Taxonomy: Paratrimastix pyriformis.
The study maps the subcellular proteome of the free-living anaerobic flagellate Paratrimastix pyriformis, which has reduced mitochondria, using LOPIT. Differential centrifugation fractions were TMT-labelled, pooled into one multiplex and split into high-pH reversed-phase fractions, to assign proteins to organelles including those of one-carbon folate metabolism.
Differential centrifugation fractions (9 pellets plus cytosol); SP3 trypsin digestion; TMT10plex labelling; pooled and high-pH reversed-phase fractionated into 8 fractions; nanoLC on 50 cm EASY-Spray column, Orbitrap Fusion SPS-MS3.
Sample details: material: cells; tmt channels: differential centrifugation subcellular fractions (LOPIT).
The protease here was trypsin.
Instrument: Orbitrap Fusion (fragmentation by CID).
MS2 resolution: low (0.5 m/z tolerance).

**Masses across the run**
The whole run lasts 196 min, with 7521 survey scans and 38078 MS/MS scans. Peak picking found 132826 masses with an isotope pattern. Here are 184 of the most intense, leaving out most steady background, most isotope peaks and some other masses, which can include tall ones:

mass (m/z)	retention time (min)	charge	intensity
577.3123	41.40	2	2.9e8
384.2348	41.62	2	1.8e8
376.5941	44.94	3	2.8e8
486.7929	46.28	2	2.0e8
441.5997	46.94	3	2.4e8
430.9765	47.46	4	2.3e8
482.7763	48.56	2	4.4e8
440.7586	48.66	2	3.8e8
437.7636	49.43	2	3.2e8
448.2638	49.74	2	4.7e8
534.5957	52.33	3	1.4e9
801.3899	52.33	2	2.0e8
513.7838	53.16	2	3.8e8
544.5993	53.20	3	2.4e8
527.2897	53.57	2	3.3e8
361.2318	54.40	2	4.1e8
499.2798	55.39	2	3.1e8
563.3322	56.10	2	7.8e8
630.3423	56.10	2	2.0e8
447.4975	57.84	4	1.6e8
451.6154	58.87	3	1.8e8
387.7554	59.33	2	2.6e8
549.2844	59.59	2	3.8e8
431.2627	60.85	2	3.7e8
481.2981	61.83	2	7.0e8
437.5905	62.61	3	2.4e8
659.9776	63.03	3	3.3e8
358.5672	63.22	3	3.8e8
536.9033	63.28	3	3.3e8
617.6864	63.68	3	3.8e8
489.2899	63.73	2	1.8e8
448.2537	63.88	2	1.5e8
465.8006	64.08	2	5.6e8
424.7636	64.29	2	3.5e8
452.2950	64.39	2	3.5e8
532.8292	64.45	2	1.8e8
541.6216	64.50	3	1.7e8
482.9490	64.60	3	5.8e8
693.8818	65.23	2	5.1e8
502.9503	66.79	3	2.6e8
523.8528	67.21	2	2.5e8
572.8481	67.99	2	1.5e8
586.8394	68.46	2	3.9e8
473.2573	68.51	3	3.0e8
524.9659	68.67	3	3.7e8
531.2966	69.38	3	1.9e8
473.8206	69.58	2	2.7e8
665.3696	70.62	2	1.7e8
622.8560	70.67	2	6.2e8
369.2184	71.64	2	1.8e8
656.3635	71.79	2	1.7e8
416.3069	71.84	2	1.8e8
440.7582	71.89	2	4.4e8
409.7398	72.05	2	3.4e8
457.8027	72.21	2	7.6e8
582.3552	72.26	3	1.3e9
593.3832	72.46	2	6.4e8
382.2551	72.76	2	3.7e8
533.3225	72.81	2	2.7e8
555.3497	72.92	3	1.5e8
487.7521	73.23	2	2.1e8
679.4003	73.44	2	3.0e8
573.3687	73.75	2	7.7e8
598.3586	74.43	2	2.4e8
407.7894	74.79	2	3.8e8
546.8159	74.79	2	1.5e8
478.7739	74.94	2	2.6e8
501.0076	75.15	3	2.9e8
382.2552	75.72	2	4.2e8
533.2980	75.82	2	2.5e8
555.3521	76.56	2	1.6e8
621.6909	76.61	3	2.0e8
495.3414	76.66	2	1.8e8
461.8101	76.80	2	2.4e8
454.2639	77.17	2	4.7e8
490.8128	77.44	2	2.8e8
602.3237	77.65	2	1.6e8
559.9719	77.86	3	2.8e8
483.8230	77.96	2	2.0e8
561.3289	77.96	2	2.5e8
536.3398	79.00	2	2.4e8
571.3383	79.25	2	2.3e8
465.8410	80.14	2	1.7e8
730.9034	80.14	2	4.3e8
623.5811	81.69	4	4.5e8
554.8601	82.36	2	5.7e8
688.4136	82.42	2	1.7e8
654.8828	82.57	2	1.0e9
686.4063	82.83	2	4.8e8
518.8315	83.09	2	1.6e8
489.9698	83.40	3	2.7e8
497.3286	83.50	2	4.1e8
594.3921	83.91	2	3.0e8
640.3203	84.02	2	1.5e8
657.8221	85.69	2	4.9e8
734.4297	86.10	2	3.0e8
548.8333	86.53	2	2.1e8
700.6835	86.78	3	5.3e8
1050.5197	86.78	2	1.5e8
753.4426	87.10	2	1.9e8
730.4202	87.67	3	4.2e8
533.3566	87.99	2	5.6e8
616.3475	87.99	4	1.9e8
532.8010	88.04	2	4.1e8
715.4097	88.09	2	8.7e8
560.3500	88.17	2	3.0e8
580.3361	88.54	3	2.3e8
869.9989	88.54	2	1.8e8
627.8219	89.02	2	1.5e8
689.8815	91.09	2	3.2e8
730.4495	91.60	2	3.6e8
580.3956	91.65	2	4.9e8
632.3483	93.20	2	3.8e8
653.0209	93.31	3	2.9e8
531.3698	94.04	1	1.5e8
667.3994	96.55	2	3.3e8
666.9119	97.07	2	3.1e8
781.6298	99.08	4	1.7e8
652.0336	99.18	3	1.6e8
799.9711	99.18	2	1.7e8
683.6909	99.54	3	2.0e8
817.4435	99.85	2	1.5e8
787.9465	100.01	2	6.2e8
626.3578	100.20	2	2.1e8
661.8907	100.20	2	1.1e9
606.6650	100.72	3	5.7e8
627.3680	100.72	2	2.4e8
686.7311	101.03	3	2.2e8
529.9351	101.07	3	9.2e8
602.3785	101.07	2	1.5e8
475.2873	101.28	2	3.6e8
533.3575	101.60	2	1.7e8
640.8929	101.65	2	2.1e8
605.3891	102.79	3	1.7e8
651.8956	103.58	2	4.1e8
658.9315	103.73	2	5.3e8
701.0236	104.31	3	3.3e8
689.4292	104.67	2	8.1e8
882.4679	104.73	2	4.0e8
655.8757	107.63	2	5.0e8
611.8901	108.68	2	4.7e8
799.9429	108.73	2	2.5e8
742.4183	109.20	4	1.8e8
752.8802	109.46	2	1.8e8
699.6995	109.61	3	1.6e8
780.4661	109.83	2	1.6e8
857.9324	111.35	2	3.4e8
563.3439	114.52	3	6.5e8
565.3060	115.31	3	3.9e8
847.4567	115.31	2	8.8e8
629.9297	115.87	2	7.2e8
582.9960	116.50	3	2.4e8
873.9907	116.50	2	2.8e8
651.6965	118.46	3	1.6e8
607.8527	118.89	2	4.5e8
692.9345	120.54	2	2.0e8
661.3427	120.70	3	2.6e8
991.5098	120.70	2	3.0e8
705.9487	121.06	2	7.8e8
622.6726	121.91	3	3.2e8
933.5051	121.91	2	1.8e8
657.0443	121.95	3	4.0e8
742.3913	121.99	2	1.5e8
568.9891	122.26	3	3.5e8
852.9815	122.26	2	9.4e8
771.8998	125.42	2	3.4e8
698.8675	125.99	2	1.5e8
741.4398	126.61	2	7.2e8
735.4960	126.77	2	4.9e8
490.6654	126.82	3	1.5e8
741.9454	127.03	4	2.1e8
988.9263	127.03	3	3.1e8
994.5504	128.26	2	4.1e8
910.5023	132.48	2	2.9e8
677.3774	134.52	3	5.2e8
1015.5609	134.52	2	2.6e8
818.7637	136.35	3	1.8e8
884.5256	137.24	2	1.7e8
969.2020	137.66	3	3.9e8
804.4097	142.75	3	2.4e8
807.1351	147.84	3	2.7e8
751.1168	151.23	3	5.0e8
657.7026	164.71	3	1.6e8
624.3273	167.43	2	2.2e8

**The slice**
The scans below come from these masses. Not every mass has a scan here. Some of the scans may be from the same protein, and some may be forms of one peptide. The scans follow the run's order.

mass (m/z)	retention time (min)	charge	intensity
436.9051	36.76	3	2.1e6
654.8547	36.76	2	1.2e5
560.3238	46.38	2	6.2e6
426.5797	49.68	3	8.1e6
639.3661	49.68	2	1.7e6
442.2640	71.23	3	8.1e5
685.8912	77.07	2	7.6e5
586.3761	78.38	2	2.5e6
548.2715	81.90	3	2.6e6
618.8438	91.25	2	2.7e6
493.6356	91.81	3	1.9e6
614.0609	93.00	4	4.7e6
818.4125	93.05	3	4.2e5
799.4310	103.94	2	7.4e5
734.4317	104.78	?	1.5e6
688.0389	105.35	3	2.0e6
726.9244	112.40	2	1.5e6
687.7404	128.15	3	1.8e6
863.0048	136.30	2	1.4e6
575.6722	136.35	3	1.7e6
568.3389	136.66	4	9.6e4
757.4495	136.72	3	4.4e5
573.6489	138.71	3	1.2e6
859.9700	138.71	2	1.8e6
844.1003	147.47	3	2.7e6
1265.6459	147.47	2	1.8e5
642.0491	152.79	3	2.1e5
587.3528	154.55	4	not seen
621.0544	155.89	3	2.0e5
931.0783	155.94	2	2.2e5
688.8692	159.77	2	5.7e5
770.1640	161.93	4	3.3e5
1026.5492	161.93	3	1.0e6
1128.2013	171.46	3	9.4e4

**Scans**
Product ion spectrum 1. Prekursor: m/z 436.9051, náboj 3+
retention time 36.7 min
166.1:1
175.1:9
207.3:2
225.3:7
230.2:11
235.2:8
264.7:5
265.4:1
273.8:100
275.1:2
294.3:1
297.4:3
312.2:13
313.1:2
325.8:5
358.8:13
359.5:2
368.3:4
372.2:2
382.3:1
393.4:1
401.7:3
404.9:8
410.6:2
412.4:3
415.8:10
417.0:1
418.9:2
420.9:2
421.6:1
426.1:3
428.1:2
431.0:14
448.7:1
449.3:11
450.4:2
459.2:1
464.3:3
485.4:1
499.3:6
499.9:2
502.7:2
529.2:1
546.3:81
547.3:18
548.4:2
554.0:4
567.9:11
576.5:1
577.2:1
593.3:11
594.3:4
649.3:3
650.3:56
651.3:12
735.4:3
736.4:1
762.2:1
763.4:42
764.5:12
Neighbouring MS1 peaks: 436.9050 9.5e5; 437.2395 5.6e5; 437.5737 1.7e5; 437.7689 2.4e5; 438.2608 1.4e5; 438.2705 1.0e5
Assigned peaks: 175.1 [y1], 273.8 [y4^2], 312.2 [y2], 325.8 [b4^2], 358.8 [y6^2], 449.3 [y3], 450.4 [y3 iso1], 464.3 [b2], 499.3 [b7^2], 546.3 [y4], 547.3 [y4 iso1], 567.9 [b8^2], 593.3 [b3], 594.3 [b3 iso1], 650.3 [b4], 651.3 [b4 iso1], 763.4 [b5], 764.5 [b5 iso1]
ID: (+229.16)-YAEGIPHHR
Confidence: very high
From: Serine hydroxymethyltransferase (PAPYR_5925, A0ABQ8UKY6)

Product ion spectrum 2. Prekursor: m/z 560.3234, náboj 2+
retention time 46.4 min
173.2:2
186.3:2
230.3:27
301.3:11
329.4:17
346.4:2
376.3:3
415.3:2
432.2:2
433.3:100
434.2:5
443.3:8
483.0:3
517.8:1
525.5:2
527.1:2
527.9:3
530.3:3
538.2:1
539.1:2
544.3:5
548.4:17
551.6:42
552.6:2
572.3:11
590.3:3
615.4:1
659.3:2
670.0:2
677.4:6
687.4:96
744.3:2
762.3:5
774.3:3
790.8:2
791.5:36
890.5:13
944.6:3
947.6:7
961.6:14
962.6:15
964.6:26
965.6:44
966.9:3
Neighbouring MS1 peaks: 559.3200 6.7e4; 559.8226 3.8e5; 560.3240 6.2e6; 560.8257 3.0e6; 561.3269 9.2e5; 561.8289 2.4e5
Assigned peaks: no ion series assigned
ID: unknown

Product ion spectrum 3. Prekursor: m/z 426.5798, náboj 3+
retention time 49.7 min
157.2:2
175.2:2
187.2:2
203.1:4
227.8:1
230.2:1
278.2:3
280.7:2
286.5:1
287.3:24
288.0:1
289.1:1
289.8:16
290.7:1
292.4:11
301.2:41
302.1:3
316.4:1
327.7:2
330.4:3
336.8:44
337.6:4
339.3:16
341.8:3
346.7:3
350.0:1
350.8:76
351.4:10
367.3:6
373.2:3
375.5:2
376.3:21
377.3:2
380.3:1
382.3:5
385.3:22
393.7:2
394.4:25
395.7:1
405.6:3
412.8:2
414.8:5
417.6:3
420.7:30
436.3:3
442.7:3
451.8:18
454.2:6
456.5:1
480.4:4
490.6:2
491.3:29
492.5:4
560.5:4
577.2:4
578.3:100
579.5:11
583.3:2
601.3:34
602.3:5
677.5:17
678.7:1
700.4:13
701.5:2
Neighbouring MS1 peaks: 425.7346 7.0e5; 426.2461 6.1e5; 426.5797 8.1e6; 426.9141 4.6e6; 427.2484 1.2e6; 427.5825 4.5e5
Assigned peaks: 289.8 [y3^2], 292.4 [b3-H2O^2], 301.2 [b3^2], 339.3 [a1 or y4^2], 350.8 [b4^2], 367.3 [b1], 376.3 [y1], 377.3 [y1 iso1], 385.3 [b5-H2O^2], 394.4 [b5^2], 420.7 [prec-H2O^3], 436.3 [b2-H2O], 451.8 [b6^2], 454.2 [b2], 491.3 [y2], 492.5 [y2 iso1], 578.3 [y3], 579.5 [y3 iso1], 601.3 [b3], 602.3 [b3 iso1], 677.5 [y4], 700.4 [b4], 701.5 [b4 iso1]
ID: (+229.16)-HSFVSDK(+229.16)
Confidence: very high
From: Transmembrane 9 superfamily member (PAPYR_7008, A0ABQ8UI02)

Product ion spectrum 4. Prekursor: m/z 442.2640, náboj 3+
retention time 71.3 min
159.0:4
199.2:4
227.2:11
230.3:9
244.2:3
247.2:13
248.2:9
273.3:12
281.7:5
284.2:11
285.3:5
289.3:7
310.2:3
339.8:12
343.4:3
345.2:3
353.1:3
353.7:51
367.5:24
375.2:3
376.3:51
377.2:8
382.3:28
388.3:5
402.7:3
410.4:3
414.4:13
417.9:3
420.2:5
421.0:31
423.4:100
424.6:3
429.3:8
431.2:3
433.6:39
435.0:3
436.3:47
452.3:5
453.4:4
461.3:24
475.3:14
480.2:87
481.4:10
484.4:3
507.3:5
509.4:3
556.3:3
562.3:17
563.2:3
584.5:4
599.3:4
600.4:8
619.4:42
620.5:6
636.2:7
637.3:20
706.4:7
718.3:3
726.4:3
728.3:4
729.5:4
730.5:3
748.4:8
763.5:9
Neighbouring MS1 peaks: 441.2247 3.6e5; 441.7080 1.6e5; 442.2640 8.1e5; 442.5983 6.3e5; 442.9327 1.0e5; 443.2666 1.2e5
Assigned peaks: 159.0 [imm. W], 353.7 [b4^2], 367.5 [b1], 376.3 [y1], 377.2 [y1 iso1], 382.3 [b5^2], 414.4 [y5-H2O^2], 423.4 [y5^2], 436.3 [prec-H2O^3], 452.3 [a2], 475.3 [b6^2], 480.2 [b2 or y6^2], 562.3 [y2], 563.2 [y2 iso1], 619.4 [y3], 620.5 [y3 iso1], 706.4 [b4], 748.4 [y4], 763.5 [b5]
ID: (+229.16)-HLPEGWK(+229.16)
Confidence: very high
From: Large subunit ribosomal protein L38e (PAPYR_7711, A0ABQ8UC90)

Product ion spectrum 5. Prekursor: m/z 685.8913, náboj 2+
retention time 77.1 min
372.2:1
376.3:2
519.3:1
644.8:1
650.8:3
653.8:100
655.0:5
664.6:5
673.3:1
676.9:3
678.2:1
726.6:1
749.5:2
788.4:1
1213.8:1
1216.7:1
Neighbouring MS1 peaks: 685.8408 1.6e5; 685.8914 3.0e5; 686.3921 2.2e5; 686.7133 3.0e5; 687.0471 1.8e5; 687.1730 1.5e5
Assigned peaks: 372.2 [b2], 376.3 [y1], 519.3 [b3], 676.9 [prec-H2O^2], 749.5 [b5]
ID: (+229.16)-AAFTEM(+15.99)VK(+229.16)
Confidence: moderate
From: Large subunit ribosomal protein L38e (PAPYR_7711, A0ABQ8UC90), if the peptide is right

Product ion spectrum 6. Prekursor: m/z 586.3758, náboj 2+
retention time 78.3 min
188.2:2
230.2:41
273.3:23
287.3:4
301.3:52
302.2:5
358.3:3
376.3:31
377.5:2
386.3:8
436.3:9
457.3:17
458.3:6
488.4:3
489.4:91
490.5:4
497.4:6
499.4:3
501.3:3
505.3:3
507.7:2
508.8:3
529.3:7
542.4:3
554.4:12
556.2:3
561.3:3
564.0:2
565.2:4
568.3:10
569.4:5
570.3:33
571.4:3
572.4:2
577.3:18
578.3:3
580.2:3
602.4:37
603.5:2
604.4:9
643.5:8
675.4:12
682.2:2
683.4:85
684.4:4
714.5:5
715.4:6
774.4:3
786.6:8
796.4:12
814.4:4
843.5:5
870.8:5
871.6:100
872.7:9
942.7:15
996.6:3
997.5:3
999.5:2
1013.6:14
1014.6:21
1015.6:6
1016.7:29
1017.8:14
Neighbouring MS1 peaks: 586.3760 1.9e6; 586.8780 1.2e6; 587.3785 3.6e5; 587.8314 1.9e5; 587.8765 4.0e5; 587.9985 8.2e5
Assigned peaks: 273.3 [a1], 301.3 [b1], 358.3 [y1-H2O], 376.3 [y1], 377.5 [y1 iso1], 436.3 [y6^2], 489.4 [y2], 490.5 [y2 iso1], 497.4 [b3], 568.3 [b4], 577.3 [prec-H2O^2], 604.4 [y3], 675.4 [y4], 683.4 [b5], 684.4 [b5 iso1], 796.4 [b6], 871.6 [y6], 872.7 [y6 iso1]
ID: (+229.16)-APVADLK(+229.16)
Confidence: high
From: Voltage-gated potassium channel subunit beta (PAPYR_4164, A0ABQ8UMT1)

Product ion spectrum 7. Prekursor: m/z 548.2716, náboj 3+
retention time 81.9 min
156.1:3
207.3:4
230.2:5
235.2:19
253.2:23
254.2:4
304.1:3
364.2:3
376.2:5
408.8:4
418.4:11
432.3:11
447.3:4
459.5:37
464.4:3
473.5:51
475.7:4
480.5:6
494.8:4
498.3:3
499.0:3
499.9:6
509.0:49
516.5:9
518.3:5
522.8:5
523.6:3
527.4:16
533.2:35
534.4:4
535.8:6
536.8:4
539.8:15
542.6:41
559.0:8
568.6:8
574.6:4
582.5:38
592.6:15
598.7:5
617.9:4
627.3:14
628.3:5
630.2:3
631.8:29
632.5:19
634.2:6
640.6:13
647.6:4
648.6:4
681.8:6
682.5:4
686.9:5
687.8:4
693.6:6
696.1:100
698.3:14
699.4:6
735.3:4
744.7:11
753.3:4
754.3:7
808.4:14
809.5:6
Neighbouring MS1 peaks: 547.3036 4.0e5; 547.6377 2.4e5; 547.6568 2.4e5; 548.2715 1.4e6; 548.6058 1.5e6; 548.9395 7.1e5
Assigned peaks: 156.1 [y1], 235.2 [y2-H2O], 253.2 [y2], 418.4 [y7^2], 473.5 [b6^2], 475.7 [y8^2], 509.0 [b7^2], 533.2 [b3], 534.4 [b3 iso1], 542.6 [prec-H2O^3], 582.5 [b8^2], 627.3 [y5], 628.3 [y5 iso1], 631.8 [b9^2], 696.1 [b10^2], 698.3 [y6], 699.4 [y6 iso1], 744.7 [b11^2], 808.4 [b5], 809.5 [b5 iso1]
ID: (+229.16)-VFGC(+57.02)DHAFVQPH
Confidence: very high
From: Serine hydroxymethyltransferase (PAPYR_5925, A0ABQ8UKY6)

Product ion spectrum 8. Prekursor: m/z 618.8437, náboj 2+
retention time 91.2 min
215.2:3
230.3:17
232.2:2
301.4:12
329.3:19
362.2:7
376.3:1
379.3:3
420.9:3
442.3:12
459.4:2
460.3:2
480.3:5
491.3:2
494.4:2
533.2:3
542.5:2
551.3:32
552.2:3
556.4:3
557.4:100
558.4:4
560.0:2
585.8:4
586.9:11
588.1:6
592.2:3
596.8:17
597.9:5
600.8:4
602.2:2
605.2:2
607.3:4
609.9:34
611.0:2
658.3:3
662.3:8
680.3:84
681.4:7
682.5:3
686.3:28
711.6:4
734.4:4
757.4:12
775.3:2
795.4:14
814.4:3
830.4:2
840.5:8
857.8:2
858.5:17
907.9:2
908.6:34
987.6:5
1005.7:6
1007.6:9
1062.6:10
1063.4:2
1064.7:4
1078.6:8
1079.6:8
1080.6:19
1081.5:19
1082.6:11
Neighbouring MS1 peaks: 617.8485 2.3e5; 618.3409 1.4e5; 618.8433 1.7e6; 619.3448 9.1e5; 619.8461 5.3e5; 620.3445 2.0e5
Assigned peaks: 215.2 [y2-NH3], 232.2 [y2], 301.4 [a1], 329.3 [b1], 362.2 [y3-NH3], 379.3 [y3], 442.3 [b2], 480.3 [y4], 533.2 [y5-H2O], 551.3 [y5], 552.2 [y5 iso1], 557.4 [b3], 558.4 [b3 iso1], 609.9 [prec-H2O^2], 662.3 [y6-H2O], 680.3 [y6], 681.4 [y6 iso1], 686.3 [b4], 757.4 [b5], 795.4 [y7], 840.5 [b6-H2O], 858.5 [b6], 908.6 [y8], 987.6 [b7-H2O], 1005.7 [b7], 1062.6 [b8], 1063.4 [b8 iso1]
ID: (+229.16)-VLDEATFGR
Confidence: very high
From: Suppressor of Mek1 (PAPYR_10055, A0ABQ8U9P0)

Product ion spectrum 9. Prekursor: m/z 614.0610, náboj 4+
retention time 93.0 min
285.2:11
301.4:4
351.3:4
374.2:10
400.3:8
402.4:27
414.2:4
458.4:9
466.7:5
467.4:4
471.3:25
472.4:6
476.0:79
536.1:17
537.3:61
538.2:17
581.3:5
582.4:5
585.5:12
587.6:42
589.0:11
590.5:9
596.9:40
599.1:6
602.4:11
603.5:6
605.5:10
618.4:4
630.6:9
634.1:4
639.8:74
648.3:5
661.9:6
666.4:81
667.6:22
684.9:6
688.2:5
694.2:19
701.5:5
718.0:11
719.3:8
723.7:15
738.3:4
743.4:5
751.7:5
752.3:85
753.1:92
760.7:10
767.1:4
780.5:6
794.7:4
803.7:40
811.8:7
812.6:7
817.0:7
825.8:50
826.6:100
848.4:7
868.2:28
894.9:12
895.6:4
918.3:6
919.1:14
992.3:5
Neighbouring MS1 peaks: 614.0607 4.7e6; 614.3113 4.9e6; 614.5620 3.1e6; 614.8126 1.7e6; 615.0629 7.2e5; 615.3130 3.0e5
Assigned peaks: 285.2 [y2-H2O], 301.4 [b1], 374.2 [y3], 400.3 [b2], 402.4 [y6^2], 471.3 [b3], 472.4 [b3 iso1], 476.0 [y7^2], 536.1 [y12^3], 537.3 [y4], 538.2 [y4 iso1], 589.0 [y9^2], 590.5 [a4], 596.9 [b13^3], 618.4 [b4], 630.6 [b9-H2O^2], 639.8 [b9^2 or b14^3], 648.3 [y5-H2O], 666.4 [y5], 694.2 [b15^3], 701.5 [b5-H2O], 718.0 [b16^3], 719.3 [b5], 723.7 [y11^2], 752.3 [b11^2], 760.7 [b17^3], 803.7 [y12^2], 825.8 [b12^2], 848.4 [b6], 868.2 [y13^2], 894.9 [b13^2], 992.3 [y15^2]
ID: (+229.16)-AVAFTEC(+57.02)LRPEFHEYAQR
Confidence: very high
From: Serine hydroxymethyltransferase (PAPYR_5925, A0ABQ8UKY6)

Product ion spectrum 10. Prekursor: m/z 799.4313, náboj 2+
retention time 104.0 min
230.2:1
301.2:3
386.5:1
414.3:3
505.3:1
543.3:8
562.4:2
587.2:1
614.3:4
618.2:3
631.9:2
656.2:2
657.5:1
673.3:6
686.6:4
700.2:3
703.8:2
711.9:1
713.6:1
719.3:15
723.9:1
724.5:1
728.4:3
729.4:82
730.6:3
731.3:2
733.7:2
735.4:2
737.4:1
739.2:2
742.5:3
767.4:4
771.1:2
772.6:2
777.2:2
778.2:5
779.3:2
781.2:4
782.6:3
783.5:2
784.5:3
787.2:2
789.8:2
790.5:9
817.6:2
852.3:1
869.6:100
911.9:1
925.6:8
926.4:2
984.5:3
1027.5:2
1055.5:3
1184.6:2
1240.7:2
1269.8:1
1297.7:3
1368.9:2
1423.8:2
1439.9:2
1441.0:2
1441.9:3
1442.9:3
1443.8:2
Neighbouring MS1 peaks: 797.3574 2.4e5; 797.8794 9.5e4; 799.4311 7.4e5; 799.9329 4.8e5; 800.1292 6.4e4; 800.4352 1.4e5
Assigned peaks: 301.2 [b1], 414.3 [b2], 543.3 [b3], 614.3 [b4], 673.3 [y6], 729.4 [b5], 790.5 [prec-H2O^2], 869.6 [y8], 925.6 [b7], 926.4 [b7 iso1], 984.5 [y9], 1055.5 [y10], 1184.6 [y11], 1297.7 [y12], 1423.8 [b12]
ID: (+229.16)-ALEADPVPSAWGR
Confidence: very high
From: HECT-type E3 ubiquitin transferase (PAPYR_6390, A0ABQ8UFD8)

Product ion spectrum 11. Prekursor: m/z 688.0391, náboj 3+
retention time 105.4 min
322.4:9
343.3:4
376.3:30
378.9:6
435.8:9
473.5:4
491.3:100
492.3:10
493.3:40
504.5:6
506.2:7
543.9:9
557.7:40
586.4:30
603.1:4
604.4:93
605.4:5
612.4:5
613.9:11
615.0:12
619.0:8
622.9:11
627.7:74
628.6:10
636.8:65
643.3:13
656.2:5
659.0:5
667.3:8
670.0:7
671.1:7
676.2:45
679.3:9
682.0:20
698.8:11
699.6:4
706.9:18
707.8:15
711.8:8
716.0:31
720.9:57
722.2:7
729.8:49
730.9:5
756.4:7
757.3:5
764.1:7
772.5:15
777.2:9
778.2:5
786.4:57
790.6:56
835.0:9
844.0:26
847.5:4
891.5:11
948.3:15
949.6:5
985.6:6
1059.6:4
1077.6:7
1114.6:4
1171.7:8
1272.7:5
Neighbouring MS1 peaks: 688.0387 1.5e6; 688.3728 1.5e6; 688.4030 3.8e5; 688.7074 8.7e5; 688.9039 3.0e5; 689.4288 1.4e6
Assigned peaks: 322.4 [b3^2], 343.3 [b1], 376.3 [y1], 378.9 [b4^2], 435.8 [b5^2], 491.3 [y2], 492.3 [y2 iso1], 493.3 [b6^2], 506.2 [b2], 557.7 [b7^2], 586.4 [b8^2], 604.4 [y3], 605.4 [y3 iso1], 636.8 [b9^2], 643.3 [b3], 682.0 [prec-H2O^3], 720.9 [b10-H2O^2], 729.8 [b10^2], 756.4 [b4], 772.5 [y4-H2O], 786.4 [b11^2], 790.6 [y4], 835.0 [b12-H2O^2], 844.0 [b12^2], 891.5 [y5], 985.6 [b6], 1059.6 [y7-H2O], 1077.6 [y7], 1114.6 [b7], 1171.7 [b8], 1272.7 [b9]
ID: (+229.16)-LYHLNDEGTWIDK(+229.16)
Confidence: very high
From: Suppressor of Mek1 (PAPYR_10055, A0ABQ8U9P0)

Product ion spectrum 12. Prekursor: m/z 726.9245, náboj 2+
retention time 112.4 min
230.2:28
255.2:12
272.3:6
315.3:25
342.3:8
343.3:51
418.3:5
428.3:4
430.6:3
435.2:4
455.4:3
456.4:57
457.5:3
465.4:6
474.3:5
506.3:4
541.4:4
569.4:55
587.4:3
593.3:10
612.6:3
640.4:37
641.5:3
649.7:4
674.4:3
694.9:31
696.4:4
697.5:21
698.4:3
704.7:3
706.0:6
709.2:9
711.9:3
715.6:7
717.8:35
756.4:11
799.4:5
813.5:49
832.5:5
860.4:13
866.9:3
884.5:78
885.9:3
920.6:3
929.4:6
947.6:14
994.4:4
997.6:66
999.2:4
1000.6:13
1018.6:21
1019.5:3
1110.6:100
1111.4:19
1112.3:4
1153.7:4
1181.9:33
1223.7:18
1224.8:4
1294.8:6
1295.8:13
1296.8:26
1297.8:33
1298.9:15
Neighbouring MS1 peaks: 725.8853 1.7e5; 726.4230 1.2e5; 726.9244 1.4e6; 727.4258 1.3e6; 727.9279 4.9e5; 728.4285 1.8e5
Assigned peaks: 255.2 [y2-NH3], 272.3 [y2], 315.3 [a1], 343.3 [b1], 418.3 [y3-NH3], 435.2 [y3], 456.4 [b2], 457.5 [b2 iso1], 506.3 [y4], 541.4 [a3], 569.4 [b3], 593.3 [y5], 612.6 [a4], 640.4 [b4], 641.5 [b4 iso1], 697.5 [b5], 698.4 [b5 iso1], 717.8 [prec-H2O^2], 756.4 [y6], 813.5 [y7], 884.5 [y8], 947.6 [b7], 997.6 [y9], 1000.6 [b8-H2O], 1018.6 [b8], 1019.5 [b8 iso1], 1110.6 [y10], 1153.7 [a9], 1181.9 [b9]
ID: (+229.16)-ILLAGYSAYPR
Confidence: very high
From: Serine hydroxymethyltransferase (PAPYR_5925, A0ABQ8UKY6)

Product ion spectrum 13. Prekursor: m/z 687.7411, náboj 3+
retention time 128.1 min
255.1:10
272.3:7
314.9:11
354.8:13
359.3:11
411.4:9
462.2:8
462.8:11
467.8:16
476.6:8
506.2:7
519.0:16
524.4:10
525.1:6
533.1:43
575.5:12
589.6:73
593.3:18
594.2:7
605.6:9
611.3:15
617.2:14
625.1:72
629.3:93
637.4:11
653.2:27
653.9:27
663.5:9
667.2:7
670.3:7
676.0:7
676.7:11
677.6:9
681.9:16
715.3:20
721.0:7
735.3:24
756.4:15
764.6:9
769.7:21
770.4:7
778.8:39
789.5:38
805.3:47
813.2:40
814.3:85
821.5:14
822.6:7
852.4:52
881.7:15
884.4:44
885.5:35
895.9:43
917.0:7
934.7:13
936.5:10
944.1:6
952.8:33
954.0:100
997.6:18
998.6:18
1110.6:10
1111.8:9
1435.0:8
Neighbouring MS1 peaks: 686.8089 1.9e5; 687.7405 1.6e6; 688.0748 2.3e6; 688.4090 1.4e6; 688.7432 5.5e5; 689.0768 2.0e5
Relative to scan 12, the neutral mass is about 608.37 Da heavier. Shared peaks include scan 12's y2, y4, y5, y6, y7, y8, y9 and y10.
Assigned peaks: 255.1 [y2-NH3], 272.3 [y2], 314.9 [b3^2], 359.3 [b1], 476.6 [b6^2], 506.2 [y4], 533.1 [b7^2], 589.6 [b8^2], 593.3 [y5], 594.2 [y5 iso1], 611.3 [b3-NH3], 625.1 [b9^2], 681.9 [prec-H2O^3], 735.3 [b11^2], 756.4 [y6], 769.7 [b12-H2O^2], 778.8 [b12^2], 813.2 [y7], 814.3 [b13^2], 821.5 [b5-NH3], 822.6 [b5-NH3 iso1], 852.4 [y15^2], 884.4 [y8], 895.9 [b14^2], 944.1 [b15^2], 997.6 [y9], 1110.6 [y10]
ID: (+229.16)-EIRPLILLAGYSAYPR
Confidence: very high
From: Serine hydroxymethyltransferase (PAPYR_5925, A0ABQ8UKY6)

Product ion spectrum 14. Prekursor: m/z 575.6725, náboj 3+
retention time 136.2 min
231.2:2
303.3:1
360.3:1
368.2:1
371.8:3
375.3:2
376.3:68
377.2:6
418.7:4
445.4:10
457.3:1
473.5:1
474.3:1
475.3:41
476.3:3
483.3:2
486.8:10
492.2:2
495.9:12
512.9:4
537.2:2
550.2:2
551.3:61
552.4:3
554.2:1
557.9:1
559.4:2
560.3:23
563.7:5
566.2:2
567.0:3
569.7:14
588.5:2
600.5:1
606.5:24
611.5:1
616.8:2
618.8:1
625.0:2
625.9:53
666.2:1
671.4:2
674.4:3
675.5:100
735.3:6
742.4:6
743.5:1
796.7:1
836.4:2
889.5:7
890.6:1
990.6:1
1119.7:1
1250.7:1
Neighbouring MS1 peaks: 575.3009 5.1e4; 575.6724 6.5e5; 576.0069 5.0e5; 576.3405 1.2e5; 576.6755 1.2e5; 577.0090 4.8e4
Assigned peaks: 371.8 [b6^2], 376.3 [y1], 377.2 [y1 iso1], 418.7 [y5^2], 445.4 [b7^2], 475.3 [y2], 476.3 [y2 iso1], 486.8 [b8-H2O^2], 495.9 [b8^2], 551.3 [b9-H2O^2], 560.3 [b9^2], 569.7 [prec-H2O^3], 588.5 [y3-H2O], 606.5 [y3], 616.8 [b10-H2O^2], 625.9 [b10^2], 671.4 [b5], 675.5 [b11^2], 735.3 [y4], 742.4 [b6], 743.5 [b6 iso1], 836.4 [y5], 889.5 [b7], 890.6 [b7 iso1], 990.6 [b8]
ID: (+229.16)-IASVAAFTEMVK(+229.16)
Confidence: very high
From: Large subunit ribosomal protein L38e (PAPYR_7711, A0ABQ8UC90)

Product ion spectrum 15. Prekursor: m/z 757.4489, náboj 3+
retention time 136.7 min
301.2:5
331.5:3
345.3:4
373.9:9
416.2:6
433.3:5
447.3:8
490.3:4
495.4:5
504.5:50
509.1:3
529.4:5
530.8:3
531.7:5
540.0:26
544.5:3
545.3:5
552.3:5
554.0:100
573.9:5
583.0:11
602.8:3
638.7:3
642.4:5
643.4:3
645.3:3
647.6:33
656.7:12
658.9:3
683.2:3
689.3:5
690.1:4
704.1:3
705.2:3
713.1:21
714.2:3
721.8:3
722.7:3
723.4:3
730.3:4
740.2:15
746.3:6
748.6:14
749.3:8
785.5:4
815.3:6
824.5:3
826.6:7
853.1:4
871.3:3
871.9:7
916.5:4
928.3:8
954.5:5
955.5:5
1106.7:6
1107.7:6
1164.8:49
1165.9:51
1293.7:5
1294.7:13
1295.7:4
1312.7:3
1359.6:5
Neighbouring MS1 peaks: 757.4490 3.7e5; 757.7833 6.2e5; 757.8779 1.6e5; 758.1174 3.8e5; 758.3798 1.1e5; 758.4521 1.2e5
Assigned peaks: 301.2 [b1], 345.3 [b5^2], 373.9 [b6^2], 416.2 [y3], 447.3 [b7^2], 504.5 [b8^2], 529.4 [y4], 552.3 [b4], 554.0 [b9^2], 583.0 [y10^2], 642.4 [y5], 643.4 [y5 iso1], 658.9 [b11^2], 746.3 [b6], 749.3 [b13-H2O^2], 826.6 [y7], 954.5 [y8], 1106.7 [b9], 1164.8 [y10]
ID: (+229.16)-APPGHGFNVPIQALLILQR
Confidence: very high
From: 5'-3' exoribonuclease 1 (PAPYR_3247, A0ABQ8UN46)

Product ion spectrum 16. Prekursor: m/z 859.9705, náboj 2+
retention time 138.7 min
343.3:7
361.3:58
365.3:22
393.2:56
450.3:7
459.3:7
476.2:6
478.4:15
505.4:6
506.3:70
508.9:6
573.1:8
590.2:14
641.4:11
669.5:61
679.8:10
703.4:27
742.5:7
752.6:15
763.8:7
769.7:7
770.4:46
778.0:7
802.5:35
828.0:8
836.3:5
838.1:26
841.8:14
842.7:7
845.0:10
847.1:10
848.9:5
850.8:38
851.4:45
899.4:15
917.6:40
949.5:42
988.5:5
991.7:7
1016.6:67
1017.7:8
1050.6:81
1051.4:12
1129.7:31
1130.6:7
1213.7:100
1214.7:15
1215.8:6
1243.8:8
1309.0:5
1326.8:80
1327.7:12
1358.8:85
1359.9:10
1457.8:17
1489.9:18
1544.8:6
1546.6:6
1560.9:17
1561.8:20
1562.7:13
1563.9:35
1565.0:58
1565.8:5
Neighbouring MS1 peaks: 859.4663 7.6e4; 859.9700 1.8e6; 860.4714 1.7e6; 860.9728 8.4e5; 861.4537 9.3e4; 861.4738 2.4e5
Assigned peaks: 361.3 [y3], 365.3 [a1], 393.2 [b1], 459.3 [y4-NH3], 476.2 [y4], 478.4 [a2], 506.3 [b2], 590.2 [y5], 641.4 [a3], 669.5 [b3], 703.4 [y6], 742.5 [a4], 752.6 [b4-H2O], 770.4 [b4], 802.5 [y7], 851.4 [prec-H2O^2], 899.4 [b5-H2O], 917.6 [b5], 949.5 [y8], 988.5 [a6], 1016.6 [b6], 1017.7 [b6 iso1], 1050.6 [y9], 1129.7 [b7], 1130.6 [b7 iso1], 1213.7 [y10], 1214.7 [y10 iso1], 1243.8 [b8], 1326.8 [y11], 1327.7 [y11 iso1], 1358.8 [b9], 1359.9 [b9 iso1], 1457.8 [b10], 1544.8 [b11]
ID: (+229.16)-YLYTFVLNDVSR
Confidence: very high
From: Large subunit ribosomal protein L38e (PAPYR_7711, A0ABQ8UC90)

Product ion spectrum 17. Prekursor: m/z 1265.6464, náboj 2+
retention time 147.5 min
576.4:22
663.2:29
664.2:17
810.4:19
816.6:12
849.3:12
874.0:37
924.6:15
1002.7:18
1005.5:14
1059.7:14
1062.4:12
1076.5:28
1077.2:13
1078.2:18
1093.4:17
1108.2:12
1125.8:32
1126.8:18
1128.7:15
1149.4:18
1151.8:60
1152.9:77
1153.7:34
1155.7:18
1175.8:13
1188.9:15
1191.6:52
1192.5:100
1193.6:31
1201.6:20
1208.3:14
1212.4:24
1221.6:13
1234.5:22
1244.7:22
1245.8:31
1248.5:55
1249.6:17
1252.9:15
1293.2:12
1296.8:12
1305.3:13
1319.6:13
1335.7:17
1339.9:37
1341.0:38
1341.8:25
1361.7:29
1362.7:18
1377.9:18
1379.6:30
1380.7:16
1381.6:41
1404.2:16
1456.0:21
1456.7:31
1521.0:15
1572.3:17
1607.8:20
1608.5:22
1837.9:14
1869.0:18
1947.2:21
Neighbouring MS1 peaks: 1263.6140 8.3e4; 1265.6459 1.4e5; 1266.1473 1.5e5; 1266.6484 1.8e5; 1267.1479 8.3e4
Assigned peaks: 576.4 [y3], 810.4 [y5], 1076.5 [b7], 1151.8 [y8], 1191.6 [b8], 1252.9 [y9], 1339.9 [y10], 1341.0 [y10 iso1], 1361.7 [b10-H2O], 1362.7 [b10-H2O iso1], 1379.6 [b10], 1380.7 [b10 iso1], 1607.8 [b12]
ID: (+229.16)-LLEC(+57.02)ESDDSTPMLFSSLK(+229.16)
Confidence: very high
From: Transmembrane 9 superfamily member (PAPYR_7008, A0ABQ8UI02)

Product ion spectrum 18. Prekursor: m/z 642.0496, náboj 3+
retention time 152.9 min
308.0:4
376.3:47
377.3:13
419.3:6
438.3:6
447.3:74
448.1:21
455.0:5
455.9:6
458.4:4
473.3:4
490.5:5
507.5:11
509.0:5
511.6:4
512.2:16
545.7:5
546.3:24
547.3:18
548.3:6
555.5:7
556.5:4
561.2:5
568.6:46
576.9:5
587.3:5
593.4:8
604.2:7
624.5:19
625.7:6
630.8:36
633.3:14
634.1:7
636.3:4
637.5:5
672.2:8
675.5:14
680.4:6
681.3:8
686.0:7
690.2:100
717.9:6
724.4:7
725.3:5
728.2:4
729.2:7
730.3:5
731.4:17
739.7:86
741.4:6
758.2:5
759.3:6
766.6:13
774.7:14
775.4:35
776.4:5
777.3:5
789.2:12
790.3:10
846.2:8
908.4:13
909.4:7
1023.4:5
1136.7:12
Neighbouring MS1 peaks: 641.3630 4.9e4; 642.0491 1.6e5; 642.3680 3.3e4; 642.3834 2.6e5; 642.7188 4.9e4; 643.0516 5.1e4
Assigned peaks: 376.3 [y1], 447.3 [y2], 448.1 [y2 iso1], 509.0 [y7^2], 512.2 [b7^2], 546.3 [y3], 561.2 [b3], 568.6 [b8^2], 675.5 [y4], 690.2 [b10^2], 717.9 [y11^2], 724.4 [b4], 739.7 [b11^2], 774.7 [y12^2 or b12^2], 789.2 [y5], 908.4 [b6], 909.4 [b6 iso1]
ID: (+229.16)-FLAYLANLNEVAK(+229.16)
Confidence: very high
From: Serine hydroxymethyltransferase (PAPYR_5925, A0ABQ8UKY6)

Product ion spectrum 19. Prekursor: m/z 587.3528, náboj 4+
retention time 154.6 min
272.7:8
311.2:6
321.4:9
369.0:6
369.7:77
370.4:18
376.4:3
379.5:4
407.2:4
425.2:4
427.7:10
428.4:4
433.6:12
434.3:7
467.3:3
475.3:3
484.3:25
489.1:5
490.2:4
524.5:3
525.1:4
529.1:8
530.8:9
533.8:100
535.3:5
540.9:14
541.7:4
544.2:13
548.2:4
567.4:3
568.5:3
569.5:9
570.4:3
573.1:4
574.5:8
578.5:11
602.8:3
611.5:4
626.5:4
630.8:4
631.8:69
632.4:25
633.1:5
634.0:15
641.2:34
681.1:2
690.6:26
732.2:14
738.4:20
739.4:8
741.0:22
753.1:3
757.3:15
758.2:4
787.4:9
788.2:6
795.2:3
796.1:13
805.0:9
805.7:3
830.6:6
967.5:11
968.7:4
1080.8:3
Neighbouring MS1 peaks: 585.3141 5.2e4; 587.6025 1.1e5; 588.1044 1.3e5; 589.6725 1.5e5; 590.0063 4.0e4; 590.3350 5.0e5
Assigned peaks: no ion series assigned
ID: no peptide assigned

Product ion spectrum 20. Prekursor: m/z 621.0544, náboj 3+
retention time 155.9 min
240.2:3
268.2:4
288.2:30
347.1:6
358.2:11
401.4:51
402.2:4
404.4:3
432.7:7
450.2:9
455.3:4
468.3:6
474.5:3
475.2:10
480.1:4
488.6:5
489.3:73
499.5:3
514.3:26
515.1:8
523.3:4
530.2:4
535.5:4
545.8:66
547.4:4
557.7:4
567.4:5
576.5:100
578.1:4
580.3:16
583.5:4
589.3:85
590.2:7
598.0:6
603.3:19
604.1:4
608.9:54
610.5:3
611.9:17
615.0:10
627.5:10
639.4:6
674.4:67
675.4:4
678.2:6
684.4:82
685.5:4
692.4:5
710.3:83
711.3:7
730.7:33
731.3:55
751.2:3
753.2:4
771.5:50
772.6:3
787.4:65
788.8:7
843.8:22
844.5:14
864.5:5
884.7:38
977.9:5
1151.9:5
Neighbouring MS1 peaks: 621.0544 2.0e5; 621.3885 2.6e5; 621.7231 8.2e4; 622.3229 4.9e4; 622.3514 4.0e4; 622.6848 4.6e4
Assigned peaks: 288.2 [y2], 358.2 [b2], 401.4 [y3], 402.2 [y3 iso1], 432.7 [b8^2], 455.3 [b3], 489.3 [b9^2], 499.5 [y9^2], 514.3 [y4], 515.1 [y4 iso1], 545.8 [b10^2], 576.5 [y11^2], 580.3 [b11-H2O^2], 589.3 [b11^2], 603.3 [y12-H2O^2 or y12-NH3^2], 608.9 [b12-H2O^2], 610.5 [y5-NH3], 611.9 [y12^2], 615.0 [prec-H2O^3], 627.5 [y5], 639.4 [b5], 674.4 [b13^2], 684.4 [y6], 685.5 [y6 iso1], 692.4 [b6-H2O], 710.3 [b6], 711.3 [b6 iso1], 731.3 [b14^2], 771.5 [y7], 772.6 [y7 iso1], 787.4 [b15^2], 843.8 [b16^2], 864.5 [b8], 884.7 [y8], 1151.9 [y11]
ID: (+229.16)-GAPPSAPGIISGLLLLR
Confidence: very high
From: HECT-type E3 ubiquitin transferase (PAPYR_6390, A0ABQ8UFD8)

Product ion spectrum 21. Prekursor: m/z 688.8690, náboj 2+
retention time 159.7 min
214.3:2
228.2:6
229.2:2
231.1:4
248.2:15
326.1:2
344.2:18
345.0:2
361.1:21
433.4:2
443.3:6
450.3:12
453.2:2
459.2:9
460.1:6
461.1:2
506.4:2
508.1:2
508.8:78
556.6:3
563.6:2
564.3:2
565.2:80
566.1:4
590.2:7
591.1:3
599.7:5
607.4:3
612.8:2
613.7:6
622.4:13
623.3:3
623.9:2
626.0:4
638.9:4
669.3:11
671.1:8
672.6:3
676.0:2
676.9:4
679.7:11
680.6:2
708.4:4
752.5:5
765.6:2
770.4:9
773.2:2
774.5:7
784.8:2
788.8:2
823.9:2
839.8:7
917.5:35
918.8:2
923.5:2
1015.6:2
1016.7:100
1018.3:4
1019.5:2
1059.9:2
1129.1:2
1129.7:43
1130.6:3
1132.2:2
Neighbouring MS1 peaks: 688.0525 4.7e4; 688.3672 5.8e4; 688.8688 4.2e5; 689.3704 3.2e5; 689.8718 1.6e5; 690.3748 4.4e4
Compared with scan 16, this peptide measures about 342.20 Da lighter. Recurring here: that scan's b3, b4, b5, b6 and b7. Shifted by that mass: scan 16's y5 to 248.2 (y2 here), y6 to 361.1 (y3 here), y8 to 607.4 (y5 here), y9 to 708.4 (y6 here).
Assigned peaks: 231.1 [y2-NH3], 248.2 [y2], 344.2 [y3-NH3], 361.1 [y3], 443.3 [y4-NH3], 590.2 [y5-NH3], 591.1 [y5-NH3 iso1], 607.4 [y5], 669.3 [b3], 679.7 [prec-H2O^2], 708.4 [y6], 752.5 [b4-H2O], 770.4 [b4], 917.5 [b5], 1016.7 [b6], 1129.7 [b7], 1130.6 [b7 iso1]
ID: (+229.16)-YLYTFVLND
Confidence: very high
From: Large subunit ribosomal protein L38e (PAPYR_7711, A0ABQ8UC90)

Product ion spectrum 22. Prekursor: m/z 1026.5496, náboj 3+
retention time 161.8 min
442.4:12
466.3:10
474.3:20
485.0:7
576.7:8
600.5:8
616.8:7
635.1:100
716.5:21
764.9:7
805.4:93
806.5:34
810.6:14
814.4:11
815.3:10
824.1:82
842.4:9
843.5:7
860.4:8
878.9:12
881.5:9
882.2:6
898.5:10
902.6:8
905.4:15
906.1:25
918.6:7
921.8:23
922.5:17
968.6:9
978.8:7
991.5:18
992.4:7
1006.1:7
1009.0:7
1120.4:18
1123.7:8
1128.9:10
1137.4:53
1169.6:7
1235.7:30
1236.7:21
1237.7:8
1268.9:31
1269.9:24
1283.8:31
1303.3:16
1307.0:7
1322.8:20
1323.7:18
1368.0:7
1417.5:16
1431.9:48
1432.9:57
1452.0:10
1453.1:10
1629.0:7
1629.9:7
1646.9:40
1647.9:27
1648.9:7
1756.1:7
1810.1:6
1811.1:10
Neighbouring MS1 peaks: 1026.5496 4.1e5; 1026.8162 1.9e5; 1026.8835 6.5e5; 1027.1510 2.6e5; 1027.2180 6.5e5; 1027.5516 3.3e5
Assigned peaks: 442.4 [b2], 466.3 [y3], 485.0 [b8^2], 600.5 [b4], 635.1 [b11^2], 716.5 [b12^2], 764.9 [b13^2], 805.4 [y6], 806.5 [y6 iso1], 810.6 [b6], 814.4 [b14^2], 824.1 [y13^2], 878.9 [b15^2], 905.4 [y14^2], 922.5 [b16^2], 968.6 [b8], 991.5 [y7], 992.4 [y7 iso1], 1137.4 [b19^2], 1169.6 [b10], 1235.7 [y9], 1236.7 [y9 iso1], 1268.9 [b11], 1269.9 [b11 iso1], 1307.0 [b22^2], 1322.8 [y10], 1323.7 [y10 iso1], 1431.9 [b12], 1629.0 [y13-H2O], 1646.9 [y13], 1647.9 [y13 iso1], 1756.1 [b15], 1810.1 [y14]
ID: (+229.16)-LVTGPLASSNVYPVQSPFWPELYQR
Confidence: very high
From: Suppressor of Mek1 (PAPYR_10055, A0ABQ8U9P0)

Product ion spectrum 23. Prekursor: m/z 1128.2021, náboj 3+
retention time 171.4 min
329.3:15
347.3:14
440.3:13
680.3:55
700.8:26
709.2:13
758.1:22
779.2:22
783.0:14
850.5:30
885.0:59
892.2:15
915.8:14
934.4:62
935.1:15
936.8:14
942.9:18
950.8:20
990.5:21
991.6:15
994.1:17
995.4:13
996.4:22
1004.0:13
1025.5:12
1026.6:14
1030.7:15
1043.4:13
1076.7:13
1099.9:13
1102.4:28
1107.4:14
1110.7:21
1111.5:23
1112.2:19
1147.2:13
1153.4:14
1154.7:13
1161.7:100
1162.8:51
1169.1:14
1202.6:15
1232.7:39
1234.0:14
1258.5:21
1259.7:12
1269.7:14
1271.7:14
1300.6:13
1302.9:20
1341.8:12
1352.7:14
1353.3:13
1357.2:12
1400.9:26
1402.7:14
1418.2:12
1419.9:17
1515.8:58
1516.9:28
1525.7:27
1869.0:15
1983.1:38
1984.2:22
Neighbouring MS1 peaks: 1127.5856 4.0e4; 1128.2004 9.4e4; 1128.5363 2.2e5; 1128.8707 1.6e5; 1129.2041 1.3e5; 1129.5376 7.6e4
Assigned peaks: 329.3 [b1], 347.3 [y3], 680.3 [y6], 700.8 [y14^2], 850.5 [y8], 885.0 [b13^2], 892.2 [y17-H2O^2], 934.4 [b14^2], 990.5 [b6], 991.6 [b6 iso1], 994.1 [y19^2], 1111.5 [b18^2], 1153.4 [b7], 1161.7 [y11], 1162.8 [y11 iso1], 1232.7 [y12], 1302.9 [b22^2], 1400.9 [y14], 1515.8 [y15], 1516.9 [y15 iso1], 1525.7 [b11], 1983.1 [b15], 1984.2 [b15 iso1]
ID: (+229.16)-VSC(+57.02)IDWYDGAEGWVDPAAPTLAVGFEN(+0.98)GR
Confidence: moderate
From: Voltage-gated potassium channel subunit beta (PAPYR_4164, A0ABQ8UMT1), if the peptide is right

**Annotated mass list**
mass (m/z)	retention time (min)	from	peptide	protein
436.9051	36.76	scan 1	(+229.16)-YAEGIPHHR	Serine hydroxymethyltransferase (A0ABQ8UKY6)
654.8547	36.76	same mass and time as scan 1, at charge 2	(+229.16)-YAEGIPHHR	Serine hydroxymethyltransferase (A0ABQ8UKY6)
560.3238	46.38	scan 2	not assigned	-
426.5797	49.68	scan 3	(+229.16)-HSFVSDK(+229.16)	Transmembrane 9 superfamily member (A0ABQ8UI02)
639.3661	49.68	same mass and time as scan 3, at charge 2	(+229.16)-HSFVSDK(+229.16)	Transmembrane 9 superfamily member (A0ABQ8UI02)
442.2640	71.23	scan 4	(+229.16)-HLPEGWK(+229.16)	Large subunit ribosomal protein L38e (A0ABQ8UC90)
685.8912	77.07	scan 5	(+229.16)-AAFTEM(+15.99)VK(+229.16) (uncertain)	Large subunit ribosomal protein L38e (A0ABQ8UC90), if the peptide is right
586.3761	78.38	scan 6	(+229.16)-APVADLK(+229.16)	Voltage-gated potassium channel subunit beta (A0ABQ8UMT1)
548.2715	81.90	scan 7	(+229.16)-VFGC(+57.02)DHAFVQPH	Serine hydroxymethyltransferase (A0ABQ8UKY6)
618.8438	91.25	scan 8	(+229.16)-VLDEATFGR	Suppressor of Mek1 (A0ABQ8U9P0)
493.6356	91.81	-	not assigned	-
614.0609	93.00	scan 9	(+229.16)-AVAFTEC(+57.02)LRPEFHEYAQR	Serine hydroxymethyltransferase (A0ABQ8UKY6)
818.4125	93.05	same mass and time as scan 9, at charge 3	(+229.16)-AVAFTEC(+57.02)LRPEFHEYAQR	Serine hydroxymethyltransferase (A0ABQ8UKY6)
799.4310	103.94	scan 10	(+229.16)-ALEADPVPSAWGR	HECT-type E3 ubiquitin transferase (A0ABQ8UFD8)
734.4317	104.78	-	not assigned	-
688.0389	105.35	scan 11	(+229.16)-LYHLNDEGTWIDK(+229.16)	Suppressor of Mek1 (A0ABQ8U9P0)
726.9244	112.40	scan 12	(+229.16)-ILLAGYSAYPR	Serine hydroxymethyltransferase (A0ABQ8UKY6)
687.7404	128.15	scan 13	(+229.16)-EIRPLILLAGYSAYPR	Serine hydroxymethyltransferase (A0ABQ8UKY6)
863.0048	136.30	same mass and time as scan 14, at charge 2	(+229.16)-IASVAAFTEMVK(+229.16)	Large subunit ribosomal protein L38e (A0ABQ8UC90)
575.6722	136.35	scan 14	(+229.16)-IASVAAFTEMVK(+229.16)	Large subunit ribosomal protein L38e (A0ABQ8UC90)
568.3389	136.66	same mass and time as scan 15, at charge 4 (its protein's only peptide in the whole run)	(+229.16)-APPGHGFNVPIQALLILQR	5'-3' exoribonuclease 1 (A0ABQ8UN46) (rests on one peptide)
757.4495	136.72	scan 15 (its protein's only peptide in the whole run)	(+229.16)-APPGHGFNVPIQALLILQR	5'-3' exoribonuclease 1 (A0ABQ8UN46) (rests on one peptide)
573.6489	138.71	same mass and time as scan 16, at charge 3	(+229.16)-YLYTFVLNDVSR	Large subunit ribosomal protein L38e (A0ABQ8UC90)
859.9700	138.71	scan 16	(+229.16)-YLYTFVLNDVSR	Large subunit ribosomal protein L38e (A0ABQ8UC90)
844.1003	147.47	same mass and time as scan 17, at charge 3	(+229.16)-LLEC(+57.02)ESDDSTPMLFSSLK(+229.16)	Transmembrane 9 superfamily member (A0ABQ8UI02)
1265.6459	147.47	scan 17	(+229.16)-LLEC(+57.02)ESDDSTPMLFSSLK(+229.16)	Transmembrane 9 superfamily member (A0ABQ8UI02)
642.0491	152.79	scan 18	(+229.16)-FLAYLANLNEVAK(+229.16)	Serine hydroxymethyltransferase (A0ABQ8UKY6)
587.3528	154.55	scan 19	not assigned	-
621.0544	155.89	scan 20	(+229.16)-GAPPSAPGIISGLLLLR	HECT-type E3 ubiquitin transferase (A0ABQ8UFD8)
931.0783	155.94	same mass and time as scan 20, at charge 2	(+229.16)-GAPPSAPGIISGLLLLR	HECT-type E3 ubiquitin transferase (A0ABQ8UFD8)
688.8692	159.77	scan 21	(+229.16)-YLYTFVLND	Large subunit ribosomal protein L38e (A0ABQ8UC90)
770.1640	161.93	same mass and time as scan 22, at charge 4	(+229.16)-LVTGPLASSNVYPVQSPFWPELYQR	Suppressor of Mek1 (A0ABQ8U9P0)
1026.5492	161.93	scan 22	(+229.16)-LVTGPLASSNVYPVQSPFWPELYQR	Suppressor of Mek1 (A0ABQ8U9P0)
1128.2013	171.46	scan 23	(+229.16)-VSC(+57.02)IDWYDGAEGWVDPAAPTLAVGFEN(+0.98)GR (uncertain)	Voltage-gated potassium channel subunit beta (A0ABQ8UMT1), if the peptide is right

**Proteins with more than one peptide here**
- Scans 1, 7, 9, 12, 13 and 18: 6 peptides of Serine hydroxymethyltransferase (PAPYR_5925, A0ABQ8UKY6). These scans cover residues 32-44, 89-97, 119-130, 243-258 and 351-368 of its 539 residues.
- Scans 3 and 17: 2 peptides of Transmembrane 9 superfamily member (PAPYR_7008, A0ABQ8UI02). These scans cover residues 97-114 and 240-246 of its 663 residues.
- Scans 4, 14, 16 and 21: 4 peptides of Large subunit ribosomal protein L38e (PAPYR_7711, A0ABQ8UC90). These scans cover residues 5-16, 41-52 and 59-65 of its 69 residues. Scan 5 may belong here too.
- Scans 8, 11 and 22: 3 peptides of Suppressor of Mek1 (PAPYR_10055, A0ABQ8U9P0). These scans cover residues 329-341, 578-586 and 903-927 of its 1116 residues.
- Scans 10 and 20: 2 peptides of HECT-type E3 ubiquitin transferase (PAPYR_6390, A0ABQ8UFD8). These scans cover residues 2431-2447 and 3036-3048 of its 3384 residues.